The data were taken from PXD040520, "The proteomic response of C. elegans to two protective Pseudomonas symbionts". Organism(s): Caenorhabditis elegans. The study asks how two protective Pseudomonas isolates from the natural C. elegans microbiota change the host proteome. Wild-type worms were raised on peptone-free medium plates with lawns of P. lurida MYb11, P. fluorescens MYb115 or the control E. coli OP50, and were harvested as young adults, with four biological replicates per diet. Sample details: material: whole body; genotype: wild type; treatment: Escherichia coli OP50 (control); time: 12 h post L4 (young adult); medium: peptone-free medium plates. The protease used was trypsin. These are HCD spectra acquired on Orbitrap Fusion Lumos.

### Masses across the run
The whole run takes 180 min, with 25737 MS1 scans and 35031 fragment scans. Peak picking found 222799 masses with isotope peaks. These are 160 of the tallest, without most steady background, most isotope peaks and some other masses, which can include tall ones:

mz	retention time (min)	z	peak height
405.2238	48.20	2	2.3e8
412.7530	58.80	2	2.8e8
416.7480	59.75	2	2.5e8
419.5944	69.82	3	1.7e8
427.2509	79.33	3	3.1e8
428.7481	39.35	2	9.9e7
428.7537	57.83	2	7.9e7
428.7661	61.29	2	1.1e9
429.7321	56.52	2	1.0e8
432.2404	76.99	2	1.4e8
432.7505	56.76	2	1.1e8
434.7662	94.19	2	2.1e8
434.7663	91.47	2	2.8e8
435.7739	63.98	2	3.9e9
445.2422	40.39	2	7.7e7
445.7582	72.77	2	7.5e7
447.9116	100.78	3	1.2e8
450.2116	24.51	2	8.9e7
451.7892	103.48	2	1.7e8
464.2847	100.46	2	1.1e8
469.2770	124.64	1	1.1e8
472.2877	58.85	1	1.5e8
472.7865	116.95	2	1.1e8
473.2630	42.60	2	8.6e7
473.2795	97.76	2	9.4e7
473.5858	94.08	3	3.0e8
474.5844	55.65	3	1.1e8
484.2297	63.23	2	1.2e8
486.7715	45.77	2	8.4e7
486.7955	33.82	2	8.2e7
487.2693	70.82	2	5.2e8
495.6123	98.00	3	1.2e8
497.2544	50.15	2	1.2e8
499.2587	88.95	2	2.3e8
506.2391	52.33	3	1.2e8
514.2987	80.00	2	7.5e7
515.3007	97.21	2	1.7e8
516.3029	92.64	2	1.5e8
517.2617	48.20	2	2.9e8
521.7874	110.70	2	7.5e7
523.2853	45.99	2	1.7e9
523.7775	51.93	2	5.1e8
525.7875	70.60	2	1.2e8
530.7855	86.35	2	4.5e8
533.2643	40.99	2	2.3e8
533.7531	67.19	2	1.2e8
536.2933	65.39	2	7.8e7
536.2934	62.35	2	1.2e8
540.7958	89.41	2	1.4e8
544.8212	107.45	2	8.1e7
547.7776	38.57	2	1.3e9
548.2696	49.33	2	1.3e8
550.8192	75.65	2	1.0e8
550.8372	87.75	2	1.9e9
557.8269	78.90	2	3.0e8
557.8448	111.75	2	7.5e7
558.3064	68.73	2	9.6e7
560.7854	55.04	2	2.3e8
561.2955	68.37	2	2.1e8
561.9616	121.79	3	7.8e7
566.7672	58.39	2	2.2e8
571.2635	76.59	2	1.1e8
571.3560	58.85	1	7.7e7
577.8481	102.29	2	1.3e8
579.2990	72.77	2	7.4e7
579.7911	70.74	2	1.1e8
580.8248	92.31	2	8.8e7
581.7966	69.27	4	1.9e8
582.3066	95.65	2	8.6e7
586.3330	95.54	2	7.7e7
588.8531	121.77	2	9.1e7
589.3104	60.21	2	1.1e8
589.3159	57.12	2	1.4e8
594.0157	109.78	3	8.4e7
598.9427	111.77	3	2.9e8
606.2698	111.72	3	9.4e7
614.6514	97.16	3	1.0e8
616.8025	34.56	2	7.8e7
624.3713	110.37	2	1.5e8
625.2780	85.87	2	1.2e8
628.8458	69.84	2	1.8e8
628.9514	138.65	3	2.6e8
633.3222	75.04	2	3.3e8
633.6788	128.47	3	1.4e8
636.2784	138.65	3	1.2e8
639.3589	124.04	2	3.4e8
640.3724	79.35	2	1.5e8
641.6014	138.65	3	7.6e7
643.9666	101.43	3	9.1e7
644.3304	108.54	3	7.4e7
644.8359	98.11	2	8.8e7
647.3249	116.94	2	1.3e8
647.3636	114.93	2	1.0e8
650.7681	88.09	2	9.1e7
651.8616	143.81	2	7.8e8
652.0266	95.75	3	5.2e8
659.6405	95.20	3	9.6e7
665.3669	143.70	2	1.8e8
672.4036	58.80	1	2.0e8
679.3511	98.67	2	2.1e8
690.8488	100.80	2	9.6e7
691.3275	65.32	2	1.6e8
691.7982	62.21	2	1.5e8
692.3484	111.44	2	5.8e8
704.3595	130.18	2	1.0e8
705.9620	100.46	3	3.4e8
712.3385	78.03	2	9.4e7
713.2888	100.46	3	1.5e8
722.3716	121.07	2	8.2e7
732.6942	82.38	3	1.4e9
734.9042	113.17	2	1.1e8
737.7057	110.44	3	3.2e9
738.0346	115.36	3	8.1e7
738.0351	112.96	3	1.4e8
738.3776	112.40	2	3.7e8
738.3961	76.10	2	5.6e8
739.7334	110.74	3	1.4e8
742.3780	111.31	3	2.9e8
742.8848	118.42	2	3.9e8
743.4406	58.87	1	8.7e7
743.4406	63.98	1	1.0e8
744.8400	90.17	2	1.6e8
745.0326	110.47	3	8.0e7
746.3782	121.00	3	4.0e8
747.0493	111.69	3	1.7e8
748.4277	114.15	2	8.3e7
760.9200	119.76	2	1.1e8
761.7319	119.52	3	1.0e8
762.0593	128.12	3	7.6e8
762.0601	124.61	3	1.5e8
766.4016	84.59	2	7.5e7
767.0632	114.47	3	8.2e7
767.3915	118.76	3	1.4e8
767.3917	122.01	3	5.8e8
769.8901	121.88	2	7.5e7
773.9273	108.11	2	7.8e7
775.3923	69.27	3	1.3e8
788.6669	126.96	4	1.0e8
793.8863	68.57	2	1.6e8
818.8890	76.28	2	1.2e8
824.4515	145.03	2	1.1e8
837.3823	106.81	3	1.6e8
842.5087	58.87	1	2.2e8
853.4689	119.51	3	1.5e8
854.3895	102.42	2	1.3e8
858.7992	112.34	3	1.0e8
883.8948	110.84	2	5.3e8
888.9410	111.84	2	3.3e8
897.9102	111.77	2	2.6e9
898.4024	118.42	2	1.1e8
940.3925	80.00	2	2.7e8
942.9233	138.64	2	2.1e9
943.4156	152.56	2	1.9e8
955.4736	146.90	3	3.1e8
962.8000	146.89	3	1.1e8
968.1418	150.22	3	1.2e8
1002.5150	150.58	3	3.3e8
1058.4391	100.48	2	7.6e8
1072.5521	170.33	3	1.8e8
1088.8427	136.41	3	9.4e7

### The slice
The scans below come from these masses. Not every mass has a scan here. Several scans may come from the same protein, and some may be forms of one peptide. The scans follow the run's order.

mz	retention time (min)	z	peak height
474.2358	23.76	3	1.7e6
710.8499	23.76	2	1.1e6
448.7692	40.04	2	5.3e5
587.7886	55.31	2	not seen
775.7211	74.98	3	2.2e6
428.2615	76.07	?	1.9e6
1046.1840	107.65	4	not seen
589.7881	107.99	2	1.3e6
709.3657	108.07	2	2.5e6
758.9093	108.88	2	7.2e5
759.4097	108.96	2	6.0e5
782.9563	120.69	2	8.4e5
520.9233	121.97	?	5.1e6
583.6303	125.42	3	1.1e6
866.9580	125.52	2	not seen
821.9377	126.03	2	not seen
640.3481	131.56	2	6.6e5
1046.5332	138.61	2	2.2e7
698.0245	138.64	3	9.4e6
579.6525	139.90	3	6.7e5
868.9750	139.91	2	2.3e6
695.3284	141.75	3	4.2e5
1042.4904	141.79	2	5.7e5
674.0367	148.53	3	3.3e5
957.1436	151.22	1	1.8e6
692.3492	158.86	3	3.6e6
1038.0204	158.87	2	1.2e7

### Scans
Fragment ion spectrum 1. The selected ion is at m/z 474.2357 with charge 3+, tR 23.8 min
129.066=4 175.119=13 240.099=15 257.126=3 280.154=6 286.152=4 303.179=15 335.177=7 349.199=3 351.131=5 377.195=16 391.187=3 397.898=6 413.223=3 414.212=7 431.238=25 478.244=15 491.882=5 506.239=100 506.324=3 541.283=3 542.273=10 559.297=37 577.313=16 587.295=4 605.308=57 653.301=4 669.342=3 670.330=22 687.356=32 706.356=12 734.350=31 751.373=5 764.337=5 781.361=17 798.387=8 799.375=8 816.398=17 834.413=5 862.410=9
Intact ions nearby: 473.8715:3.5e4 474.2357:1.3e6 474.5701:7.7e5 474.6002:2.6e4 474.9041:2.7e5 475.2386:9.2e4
Best match: RGYEVEQQQQR
P(correct): 99%
Alternative assignments: none
Fragment matches:
175.119 y1+
257.126 int(QQ)
280.154 y4++
286.152 y2-NH3+
303.179 y2+
349.199 a3+
377.195 b3+
414.212 y3-NH3+
431.238 y3+
478.244 a4+
506.239 b4+
541.283 y4-H2O+
542.273 y4-NH3+
559.297 y4+
577.313 a5+
587.295 b5-H2O+
605.308 b5+
670.330 y5-NH3+
687.356 y5+
706.356 a6+
734.350 b6+
798.387 y6-H2O+
799.375 y6-NH3+
816.398 y6+
834.413 a7+
862.410 b7+

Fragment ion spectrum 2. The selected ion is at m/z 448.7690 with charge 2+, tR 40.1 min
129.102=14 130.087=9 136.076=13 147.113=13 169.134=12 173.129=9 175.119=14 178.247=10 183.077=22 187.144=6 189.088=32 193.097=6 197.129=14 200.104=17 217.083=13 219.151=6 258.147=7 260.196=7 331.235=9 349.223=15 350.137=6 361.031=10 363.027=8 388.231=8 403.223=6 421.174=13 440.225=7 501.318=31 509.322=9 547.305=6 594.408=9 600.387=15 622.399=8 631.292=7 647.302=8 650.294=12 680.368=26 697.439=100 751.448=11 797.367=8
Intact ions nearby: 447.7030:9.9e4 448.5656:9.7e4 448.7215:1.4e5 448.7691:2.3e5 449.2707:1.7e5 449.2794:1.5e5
Best match: AQPVLVNR
P(correct): 99%
Alternative assignments: none
Fragment matches:
175.119 y1+
183.077 b2-NH3+
200.104 b2+
349.223 y6++
388.231 y3+
501.318 y4+
600.387 y5+
697.439 y6+

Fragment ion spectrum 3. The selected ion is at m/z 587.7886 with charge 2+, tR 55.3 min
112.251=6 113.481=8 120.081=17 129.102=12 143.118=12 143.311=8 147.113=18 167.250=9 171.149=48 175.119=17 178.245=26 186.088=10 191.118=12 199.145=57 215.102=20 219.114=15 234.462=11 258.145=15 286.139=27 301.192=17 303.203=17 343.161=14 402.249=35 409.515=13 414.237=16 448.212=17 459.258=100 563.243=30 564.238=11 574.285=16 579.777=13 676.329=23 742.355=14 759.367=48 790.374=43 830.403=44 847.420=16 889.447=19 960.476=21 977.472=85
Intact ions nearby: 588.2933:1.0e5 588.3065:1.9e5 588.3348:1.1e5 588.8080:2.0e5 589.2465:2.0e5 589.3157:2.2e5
Best match: VDAVNIDGSER
P(correct): 99%
Alternative assignments: none
Fragment matches:
175.119 y1+
215.102 b2+
258.145 a3+
286.139 b3+
343.161 int(NID)
448.212 y4+
563.243 y5+
676.329 y6+
790.374 y7+
889.447 y8+
960.476 y9+

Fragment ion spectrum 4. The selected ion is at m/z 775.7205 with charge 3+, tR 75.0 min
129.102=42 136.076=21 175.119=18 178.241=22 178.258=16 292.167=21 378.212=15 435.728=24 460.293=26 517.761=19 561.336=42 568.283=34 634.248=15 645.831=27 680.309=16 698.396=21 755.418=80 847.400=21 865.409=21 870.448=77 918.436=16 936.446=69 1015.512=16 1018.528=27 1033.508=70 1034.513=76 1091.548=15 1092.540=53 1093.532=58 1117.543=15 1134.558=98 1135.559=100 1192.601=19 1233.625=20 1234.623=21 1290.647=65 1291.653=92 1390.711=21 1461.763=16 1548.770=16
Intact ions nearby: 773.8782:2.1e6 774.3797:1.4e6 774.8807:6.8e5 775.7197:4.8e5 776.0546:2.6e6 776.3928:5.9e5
Best match: unknown

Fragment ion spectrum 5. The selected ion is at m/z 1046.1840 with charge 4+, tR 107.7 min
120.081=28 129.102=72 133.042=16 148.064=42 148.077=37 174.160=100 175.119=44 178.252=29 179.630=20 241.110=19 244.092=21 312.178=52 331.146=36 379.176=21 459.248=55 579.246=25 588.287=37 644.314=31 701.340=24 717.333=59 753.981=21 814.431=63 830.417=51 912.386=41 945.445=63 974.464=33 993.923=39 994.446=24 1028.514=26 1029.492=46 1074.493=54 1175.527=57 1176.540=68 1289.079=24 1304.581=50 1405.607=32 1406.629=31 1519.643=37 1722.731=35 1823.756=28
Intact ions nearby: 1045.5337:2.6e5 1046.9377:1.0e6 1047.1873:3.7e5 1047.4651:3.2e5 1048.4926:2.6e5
Best match: KNQLC[+57.0215]GLC[+57.0215]GNNDDESTNEFYTSDNTETEDIEEFHR
P(correct): 90%
Alternative assignments: none
Fragment matches:
120.081 immonium F
133.042 immonium C(cam)
148.077 y2-NH3++
175.119 y1+
244.092 int(NE)
312.178 y2+
331.146 int(LC[+57.0215]G)
459.248 y3+
588.287 y4+
644.314 b5+
701.340 b6+
717.333 y5+
814.431 b7+
830.417 y6+
945.445 y7+
974.464 b8+
1074.493 y8+
1175.527 y9+
1176.540 y9+ M+1
1304.581 y10+
1405.607 y11+
1519.643 y12+

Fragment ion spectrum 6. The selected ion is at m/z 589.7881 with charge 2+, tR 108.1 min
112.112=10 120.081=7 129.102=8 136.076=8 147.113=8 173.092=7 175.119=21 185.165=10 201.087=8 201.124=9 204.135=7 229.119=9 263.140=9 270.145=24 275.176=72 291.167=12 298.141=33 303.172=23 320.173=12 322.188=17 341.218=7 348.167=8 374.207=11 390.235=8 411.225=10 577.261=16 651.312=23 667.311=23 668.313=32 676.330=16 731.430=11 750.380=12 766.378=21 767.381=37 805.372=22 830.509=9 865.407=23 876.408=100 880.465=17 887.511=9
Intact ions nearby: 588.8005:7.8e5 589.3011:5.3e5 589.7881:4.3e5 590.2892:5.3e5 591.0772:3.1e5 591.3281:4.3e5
Best match: EALDVDVDFR
P(correct): 99%
Alternative assignments: none
Fragment matches:
120.081 immonium F
173.092 a2+
175.119 y1+
201.087 b2+
322.188 y2+
651.312 y5+
750.380 y6+
865.407 y7+

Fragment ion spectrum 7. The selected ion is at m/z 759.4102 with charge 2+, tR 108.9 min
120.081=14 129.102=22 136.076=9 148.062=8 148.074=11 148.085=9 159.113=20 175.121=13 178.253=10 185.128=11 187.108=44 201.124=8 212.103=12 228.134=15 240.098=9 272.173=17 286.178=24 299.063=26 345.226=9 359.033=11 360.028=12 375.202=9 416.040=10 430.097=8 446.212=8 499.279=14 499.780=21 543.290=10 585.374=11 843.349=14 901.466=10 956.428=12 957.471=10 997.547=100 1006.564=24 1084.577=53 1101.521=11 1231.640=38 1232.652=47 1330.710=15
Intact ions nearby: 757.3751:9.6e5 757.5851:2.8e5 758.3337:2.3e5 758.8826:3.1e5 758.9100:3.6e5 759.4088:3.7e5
Best match: SVVFSPNNSSLLPR selected as M+1
P(correct): 99%
Alternative assignments: none
Fragment matches:
120.081 immonium F
159.113 a2+
175.121 y1+
187.108 b2+
201.124 int(SL)
212.103 int(PN)
272.173 y2+
286.178 b3+
499.279 y9++
499.780 y9++ M+1
585.374 y5+
997.547 y9+
1084.577 y10+
1231.640 y11+
1232.652 y11+ M+1
1330.710 y12+

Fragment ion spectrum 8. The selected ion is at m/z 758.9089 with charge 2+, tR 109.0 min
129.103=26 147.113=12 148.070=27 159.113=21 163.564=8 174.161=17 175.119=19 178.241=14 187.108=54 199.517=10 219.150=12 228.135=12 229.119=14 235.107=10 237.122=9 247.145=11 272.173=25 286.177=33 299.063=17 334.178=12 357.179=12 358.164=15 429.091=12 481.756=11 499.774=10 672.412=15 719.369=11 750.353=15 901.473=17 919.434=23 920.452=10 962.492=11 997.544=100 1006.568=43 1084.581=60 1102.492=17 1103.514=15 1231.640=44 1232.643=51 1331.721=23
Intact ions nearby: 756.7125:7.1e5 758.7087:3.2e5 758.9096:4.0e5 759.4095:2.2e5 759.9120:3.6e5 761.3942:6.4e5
Best match: SVVFSPNNSSLLPR
P(correct): 99%
Alternative assignments: none
Fragment matches:
159.113 a2+
175.119 y1+
187.108 b2+
219.150 int(VF-CO)
235.107 int(FS)
247.145 int(VF)
272.173 y2+
286.177 b3+
334.178 int(VFS)
672.412 y6+
997.544 y9+
1084.581 y10+
1231.640 y11+
1232.643 y11+ M+1

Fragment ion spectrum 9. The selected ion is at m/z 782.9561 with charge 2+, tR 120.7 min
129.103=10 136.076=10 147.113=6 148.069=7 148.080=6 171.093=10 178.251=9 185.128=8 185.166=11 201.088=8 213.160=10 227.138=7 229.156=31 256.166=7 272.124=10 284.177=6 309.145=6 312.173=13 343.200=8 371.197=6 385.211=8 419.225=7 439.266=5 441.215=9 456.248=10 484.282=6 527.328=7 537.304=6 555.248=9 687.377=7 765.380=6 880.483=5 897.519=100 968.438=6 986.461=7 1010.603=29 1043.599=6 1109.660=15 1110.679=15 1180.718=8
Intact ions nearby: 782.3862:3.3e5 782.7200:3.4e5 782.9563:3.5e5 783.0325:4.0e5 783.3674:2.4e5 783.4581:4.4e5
Best match: ALAEAVLPISPISQR
P(correct): 99%
Alternative assignments: none
Fragment matches:
185.128 b2+
185.166 int(VL-CO)
201.088 int(AE)
213.160 int(VL)
256.166 b3+
272.124 int(AEA)
371.197 int(AEAV)
385.211 b4+
456.248 b5+
537.304 b6-H2O+
687.377 y6+
880.483 y8-NH3+
897.519 y8+
1010.603 y9+
1109.660 y10+
1180.718 y11+

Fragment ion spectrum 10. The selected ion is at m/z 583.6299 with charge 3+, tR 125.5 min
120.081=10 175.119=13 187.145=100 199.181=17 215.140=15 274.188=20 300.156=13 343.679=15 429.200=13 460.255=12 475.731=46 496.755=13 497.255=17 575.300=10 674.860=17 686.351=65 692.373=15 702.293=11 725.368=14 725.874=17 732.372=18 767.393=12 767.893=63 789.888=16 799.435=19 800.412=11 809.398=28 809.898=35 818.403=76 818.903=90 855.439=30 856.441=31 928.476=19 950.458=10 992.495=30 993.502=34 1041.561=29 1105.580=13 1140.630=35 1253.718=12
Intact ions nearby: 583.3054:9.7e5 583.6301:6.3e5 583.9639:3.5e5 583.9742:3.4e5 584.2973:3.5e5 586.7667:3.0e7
Best match: unassigned

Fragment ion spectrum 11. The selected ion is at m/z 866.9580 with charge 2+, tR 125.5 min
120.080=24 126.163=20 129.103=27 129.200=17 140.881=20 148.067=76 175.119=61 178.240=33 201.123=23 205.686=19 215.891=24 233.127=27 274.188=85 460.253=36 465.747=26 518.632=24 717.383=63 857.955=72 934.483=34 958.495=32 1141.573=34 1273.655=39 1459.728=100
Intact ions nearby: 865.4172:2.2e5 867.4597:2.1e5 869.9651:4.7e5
Best match: unassigned

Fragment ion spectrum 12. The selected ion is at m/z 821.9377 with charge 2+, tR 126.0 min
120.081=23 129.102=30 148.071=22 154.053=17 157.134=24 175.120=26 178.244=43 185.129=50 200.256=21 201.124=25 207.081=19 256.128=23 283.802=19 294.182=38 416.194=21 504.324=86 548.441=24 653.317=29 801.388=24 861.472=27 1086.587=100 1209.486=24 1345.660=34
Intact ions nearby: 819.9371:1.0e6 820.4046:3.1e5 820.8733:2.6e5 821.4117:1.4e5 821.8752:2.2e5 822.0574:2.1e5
Best match: IALDGSPELQDPIFK
P(correct): 90%
Alternative assignments: none
Fragment matches:
120.081 immonium F
129.102 y1-H2O+
157.134 a2+
185.129 b2+
294.182 y2+
504.324 y4+
1086.587 y9+
1345.660 y12+

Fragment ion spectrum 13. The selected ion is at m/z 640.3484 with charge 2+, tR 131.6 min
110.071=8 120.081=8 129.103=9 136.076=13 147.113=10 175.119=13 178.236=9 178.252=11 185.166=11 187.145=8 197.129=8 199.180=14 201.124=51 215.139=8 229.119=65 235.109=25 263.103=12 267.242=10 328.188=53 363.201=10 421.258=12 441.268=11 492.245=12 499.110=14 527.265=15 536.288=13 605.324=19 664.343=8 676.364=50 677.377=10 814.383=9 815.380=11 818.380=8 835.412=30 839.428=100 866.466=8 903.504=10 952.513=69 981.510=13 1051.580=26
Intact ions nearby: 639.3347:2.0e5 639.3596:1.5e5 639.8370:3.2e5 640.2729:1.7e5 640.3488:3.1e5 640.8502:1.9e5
Best match: DIVLYALESTR
P(correct): 99%
Alternative assignments: none
Fragment matches:
136.076 immonium Y
175.119 y1+
201.124 a2+
229.119 b2+
235.109 int(YA)
328.188 b3+
363.201 y3+
441.268 b4+
492.245 y4+
605.324 y5+
676.364 y6+
839.428 y7+
952.513 y8+
1051.580 y9+

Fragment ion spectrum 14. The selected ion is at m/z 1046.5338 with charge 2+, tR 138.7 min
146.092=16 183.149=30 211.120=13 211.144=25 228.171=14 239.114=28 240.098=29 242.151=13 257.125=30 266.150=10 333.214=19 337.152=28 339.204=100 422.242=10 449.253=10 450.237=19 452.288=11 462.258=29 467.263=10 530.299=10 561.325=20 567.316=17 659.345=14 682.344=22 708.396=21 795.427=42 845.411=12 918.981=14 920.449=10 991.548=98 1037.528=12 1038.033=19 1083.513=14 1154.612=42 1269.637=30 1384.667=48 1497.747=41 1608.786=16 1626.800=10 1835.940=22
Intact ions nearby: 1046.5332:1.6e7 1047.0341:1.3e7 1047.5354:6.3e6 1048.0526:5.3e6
Best match: QQPLQLDDYPVSFVESVK
P(correct): 99%
Alternative assignments: none
Fragment matches:
183.149 int(PL-CO)
211.144 int(PL)
228.171 y2-H2O+
239.114 b2-H2O+
240.098 b2-NH3+
242.151 int(LQ)
257.125 b2+
333.214 y3+
337.152 b3-NH3+
339.204 int(QPL)
449.253 b4-H2O+
450.237 b4-NH3+
452.288 int(PLQL)
462.258 y4+
467.263 b4+
530.299 int(PVSFV)
561.325 y5+
567.316 int(PLQLD)
659.345 int(PVSFVE)
682.344 int(PLQLDD)
795.427 y7+
920.449 b8-H2O+
991.548 y9+
1037.528 prec-H2O++
1038.033 prec-H2O++ M+1
1083.513 b9-H2O+
1154.612 y10+
1269.637 y11+
1384.667 b12+
1497.747 y13+
1608.786 y14-NH3+
1835.940 y16+

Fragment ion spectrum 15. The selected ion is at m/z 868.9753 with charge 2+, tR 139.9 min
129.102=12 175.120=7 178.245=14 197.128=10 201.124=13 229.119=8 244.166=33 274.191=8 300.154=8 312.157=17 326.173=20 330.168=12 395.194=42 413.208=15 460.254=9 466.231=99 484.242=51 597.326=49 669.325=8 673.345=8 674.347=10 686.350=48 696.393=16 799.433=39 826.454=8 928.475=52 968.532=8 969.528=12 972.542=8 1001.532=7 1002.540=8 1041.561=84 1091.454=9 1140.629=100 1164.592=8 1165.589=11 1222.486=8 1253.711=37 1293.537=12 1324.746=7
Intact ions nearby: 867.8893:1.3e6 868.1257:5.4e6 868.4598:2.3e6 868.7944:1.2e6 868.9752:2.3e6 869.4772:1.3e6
Best match: [+26.0157]-LGESAIVIELPEGEVR
P(correct): 90%
Alternative assignments: none
Fragment matches:
175.120 y1+
197.128 b2+
201.124 int(EV-CO)
229.119 int(EV)
274.191 y2+
326.173 b3+
395.194 b4-H2O+
413.208 b4+
460.254 y4+
466.231 b5-H2O+
484.242 b5+
597.326 b6+
669.325 y6-NH3+
686.350 y6+
696.393 b7+
799.433 y7+
928.475 y8+
1041.561 y9+
1140.629 y10+
1253.711 y11+
1324.746 y12+

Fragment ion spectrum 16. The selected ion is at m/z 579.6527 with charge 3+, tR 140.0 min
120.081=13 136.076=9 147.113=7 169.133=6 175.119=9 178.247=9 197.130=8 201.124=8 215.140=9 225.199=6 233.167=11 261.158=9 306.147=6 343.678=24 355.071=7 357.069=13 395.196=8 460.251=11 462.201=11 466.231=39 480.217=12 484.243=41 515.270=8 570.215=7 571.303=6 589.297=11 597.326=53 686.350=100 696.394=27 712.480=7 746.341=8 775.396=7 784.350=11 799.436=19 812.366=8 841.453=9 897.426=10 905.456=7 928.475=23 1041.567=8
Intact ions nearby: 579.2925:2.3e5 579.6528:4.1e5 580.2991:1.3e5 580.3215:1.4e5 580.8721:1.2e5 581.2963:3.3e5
Same neutral mass as scan 15, in a different charge state and at about the same time. The peaks in common include scan 15's b6+, b7+, y1+, y4+, y6+, y7+, y8+ and y9+.
Best match: [+26.0157]-LGESAIVIELPEGEVR
P(correct): 90%
Alternative assignments: none
Fragment matches:
169.133 a2+
175.119 y1+
197.130 b2+
343.678 y6++
395.196 b4-H2O+
460.251 y4+
466.231 b5-H2O+
484.243 b5+
589.297 y5+
597.326 b6+
686.350 y6+
696.394 b7+
799.436 y7+
928.475 y8+
1041.567 y9+

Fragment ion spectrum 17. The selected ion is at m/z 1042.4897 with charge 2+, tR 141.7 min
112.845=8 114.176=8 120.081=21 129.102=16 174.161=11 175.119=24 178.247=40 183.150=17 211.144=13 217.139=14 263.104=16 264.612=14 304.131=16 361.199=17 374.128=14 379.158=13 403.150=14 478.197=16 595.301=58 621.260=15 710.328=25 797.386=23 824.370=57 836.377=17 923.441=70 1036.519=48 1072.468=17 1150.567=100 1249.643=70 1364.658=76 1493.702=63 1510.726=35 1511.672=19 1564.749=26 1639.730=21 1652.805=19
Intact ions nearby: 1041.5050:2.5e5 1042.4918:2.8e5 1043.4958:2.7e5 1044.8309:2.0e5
Best match: IGFDSAEDVNLVNDAYWR
P(correct): 99%
Alternative assignments: none
Fragment matches:
120.081 immonium F
175.119 y1+
263.104 int(FD)
361.199 y2+
595.301 y4+
710.328 y5+
824.370 y6+
923.441 y7+
1036.519 y8+
1150.567 y9+
1249.643 y10+
1364.658 y11+
1493.702 y12+
1564.749 y13+

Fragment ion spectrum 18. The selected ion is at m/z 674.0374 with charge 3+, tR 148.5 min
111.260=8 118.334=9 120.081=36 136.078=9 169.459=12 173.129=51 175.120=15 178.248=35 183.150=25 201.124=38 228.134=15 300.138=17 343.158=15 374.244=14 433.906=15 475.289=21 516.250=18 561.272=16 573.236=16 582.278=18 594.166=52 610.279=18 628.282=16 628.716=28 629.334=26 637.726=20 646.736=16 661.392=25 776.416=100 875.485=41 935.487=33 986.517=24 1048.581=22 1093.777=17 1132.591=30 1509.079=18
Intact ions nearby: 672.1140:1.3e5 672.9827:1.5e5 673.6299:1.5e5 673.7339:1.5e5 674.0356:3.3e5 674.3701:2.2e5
Best match: TVLGIFGTVEQVDSVTGGLK
P(correct): 90%
Alternative assignments: none
Fragment matches:
120.081 immonium F
173.129 a2+
201.124 b2+
228.134 int(QV)
374.244 y4+
475.289 y5+
661.392 y7+
776.416 y8+
875.485 y9+
986.517 y10-NH3+
1132.591 y11+

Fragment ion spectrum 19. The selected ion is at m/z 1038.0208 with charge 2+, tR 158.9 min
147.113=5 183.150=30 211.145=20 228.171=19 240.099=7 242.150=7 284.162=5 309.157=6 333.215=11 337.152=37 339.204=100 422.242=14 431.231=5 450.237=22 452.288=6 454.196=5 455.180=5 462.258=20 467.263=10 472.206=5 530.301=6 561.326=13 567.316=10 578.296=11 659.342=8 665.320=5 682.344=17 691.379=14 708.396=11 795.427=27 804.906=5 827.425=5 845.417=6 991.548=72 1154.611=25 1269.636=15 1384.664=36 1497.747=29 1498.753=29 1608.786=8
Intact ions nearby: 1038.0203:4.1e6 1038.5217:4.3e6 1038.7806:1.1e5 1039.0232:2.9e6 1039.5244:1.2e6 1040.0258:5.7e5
Compared with scan 14, this peptide measures about 17.03 Da lighter. Recurring here: scan 14's y3+, y4+, y5+, y7+, y9+, y10+, y11+ and y13+. Moved by the same mass: that scan's b2+ to 240.099, b4+ to 450.237.
Best match: [-17.0265]-QQPLQLDDYPVSFVESVK
P(correct): 99%
Alternative assignments: none
Fragment matches:
147.113 y1+
183.150 int(PL-CO)
211.145 int(PL)
228.171 y2-H2O+
240.099 b2+
242.150 int(LQ)
284.162 int(PVS)
309.157 a3+
333.215 y3+
337.152 b3+
339.204 int(QPL)
422.242 a4+
431.231 int(PVSF)
450.237 b4+
452.288 int(PLQL)
462.258 y4+
467.263 int(QPLQ)
472.206 int(QLDD)
530.301 int(PVSFV)
561.326 y5+
567.316 int(PLQLD)
578.296 b5+
659.342 int(PVSFVE)
682.344 int(PLQLDD)
691.379 b6+
708.396 y6+
795.427 y7+
991.548 y9+
1154.611 y10+
1269.636 y11+
1384.664 y12+
1497.747 y13+
1498.753 y13+ M+1
1608.786 y14-NH3+

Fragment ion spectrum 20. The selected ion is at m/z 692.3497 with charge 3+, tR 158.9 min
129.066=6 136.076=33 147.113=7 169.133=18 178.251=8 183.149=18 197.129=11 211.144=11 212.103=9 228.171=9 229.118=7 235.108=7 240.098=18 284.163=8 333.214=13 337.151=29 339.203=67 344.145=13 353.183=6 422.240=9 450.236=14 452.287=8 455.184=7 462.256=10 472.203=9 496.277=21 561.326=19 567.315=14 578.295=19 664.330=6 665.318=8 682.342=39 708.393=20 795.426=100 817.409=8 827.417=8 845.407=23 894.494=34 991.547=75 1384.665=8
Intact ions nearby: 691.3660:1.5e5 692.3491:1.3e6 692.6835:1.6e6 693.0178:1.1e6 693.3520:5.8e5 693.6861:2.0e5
Same neutral mass as scan 19, at another charge and at about the same time. Shared peaks include that scan's y1+, y3+, y4+, y5+, y6+, y7+, y9+ and y12+.
Best match: [-17.0265]-QQPLQLDDYPVSFVESVK
P(correct): 99%
Alternative assignments: none
Fragment matches:
136.076 immonium Y
147.113 y1+
169.133 int(PV-CO)
183.149 int(PL-CO)
197.129 int(PV)
211.144 int(PL)
212.103 a2+
228.171 y2-H2O+
229.118 int(LD)
235.108 int(SF)
240.098 b2+
284.163 int(PVS)
333.214 y3+
337.151 b3+
339.203 int(QPL)
344.145 int(LDD)
422.240 a4+
450.236 b4+
452.287 int(PLQL)
462.256 y4+
472.203 int(QLDD)
496.277 y9++
561.326 y5+
567.315 int(PLQLD)
578.295 b5+
682.342 int(PLQLDD)
708.393 y6+
795.426 y7+
894.494 y8+
991.547 y9+
1384.665 y12+

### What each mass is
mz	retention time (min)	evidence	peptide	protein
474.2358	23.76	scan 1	RGYEVEQQQQR	vit-2
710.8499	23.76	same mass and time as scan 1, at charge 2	RGYEVEQQQQR	vit-2
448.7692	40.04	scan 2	AQPVLVNR	mrpl-39
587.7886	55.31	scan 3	VDAVNIDGSER	lrp-1
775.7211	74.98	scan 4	not assigned	-
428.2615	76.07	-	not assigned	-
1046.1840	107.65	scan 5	KNQLC[+57.0215]GLC[+57.0215]GNNDDESTNEFYTSDNTETEDIEEFHR	vit-2
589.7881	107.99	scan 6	EALDVDVDFR	mrpl-39
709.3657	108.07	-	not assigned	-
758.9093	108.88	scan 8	SVVFSPNNSSLLPR	eel-1
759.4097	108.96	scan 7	SVVFSPNNSSLLPR selected as M+1	eel-1
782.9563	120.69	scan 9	ALAEAVLPISPISQR	lrp-1
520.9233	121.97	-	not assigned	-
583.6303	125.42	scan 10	not assigned	-
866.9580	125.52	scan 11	not assigned	-
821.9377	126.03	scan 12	IALDGSPELQDPIFK	lrp-1
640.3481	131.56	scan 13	DIVLYALESTR	eel-1
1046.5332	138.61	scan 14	QQPLQLDDYPVSFVESVK	vit-2
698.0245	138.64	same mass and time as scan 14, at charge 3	QQPLQLDDYPVSFVESVK	vit-2
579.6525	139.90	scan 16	[+26.0157]-LGESAIVIELPEGEVR	vit-2
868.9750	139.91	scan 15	[+26.0157]-LGESAIVIELPEGEVR	vit-2
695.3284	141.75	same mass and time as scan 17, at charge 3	IGFDSAEDVNLVNDAYWR	mrpl-39
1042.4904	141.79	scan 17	IGFDSAEDVNLVNDAYWR	mrpl-39
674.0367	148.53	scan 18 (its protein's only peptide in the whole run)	TVLGIFGTVEQVDSVTGGLK	C24G6.8 (rests on one peptide)
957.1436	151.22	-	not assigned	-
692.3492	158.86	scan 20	[-17.0265]-QQPLQLDDYPVSFVESVK	vit-2
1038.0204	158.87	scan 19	[-17.0265]-QQPLQLDDYPVSFVESVK	vit-2

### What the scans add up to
- Scans 1, 5, 14, 15, 16, 19 and 20: 4 peptides of Vitellogenin-2 (vit-2, P05690). These scans cover residues 1402-1417, 1433-1467, 1555-1565 and 1588-1605 of its 1613 residues.
- Scans 2, 6 and 17: 3 peptides of Mitochondrial Ribosomal Protein, Large (mrpl-39, Q4W5T0). These scans cover residues 66-73, 123-140 and 152-161 of its 295 residues.
- Scans 3, 9 and 12: 3 peptides of Low-density lipoprotein receptor-related protein (lrp-1, Q04833). These scans cover residues 737-751, 3461-3475 and 4400-4410 of its 4753 residues.
- Scans 7, 8 and 13: 2 peptides of HECT-type E3 ubiquitin transferase (eel-1, U4PBY0). These scans cover residues 784-797 and 1453-1463 of its 4185 residues.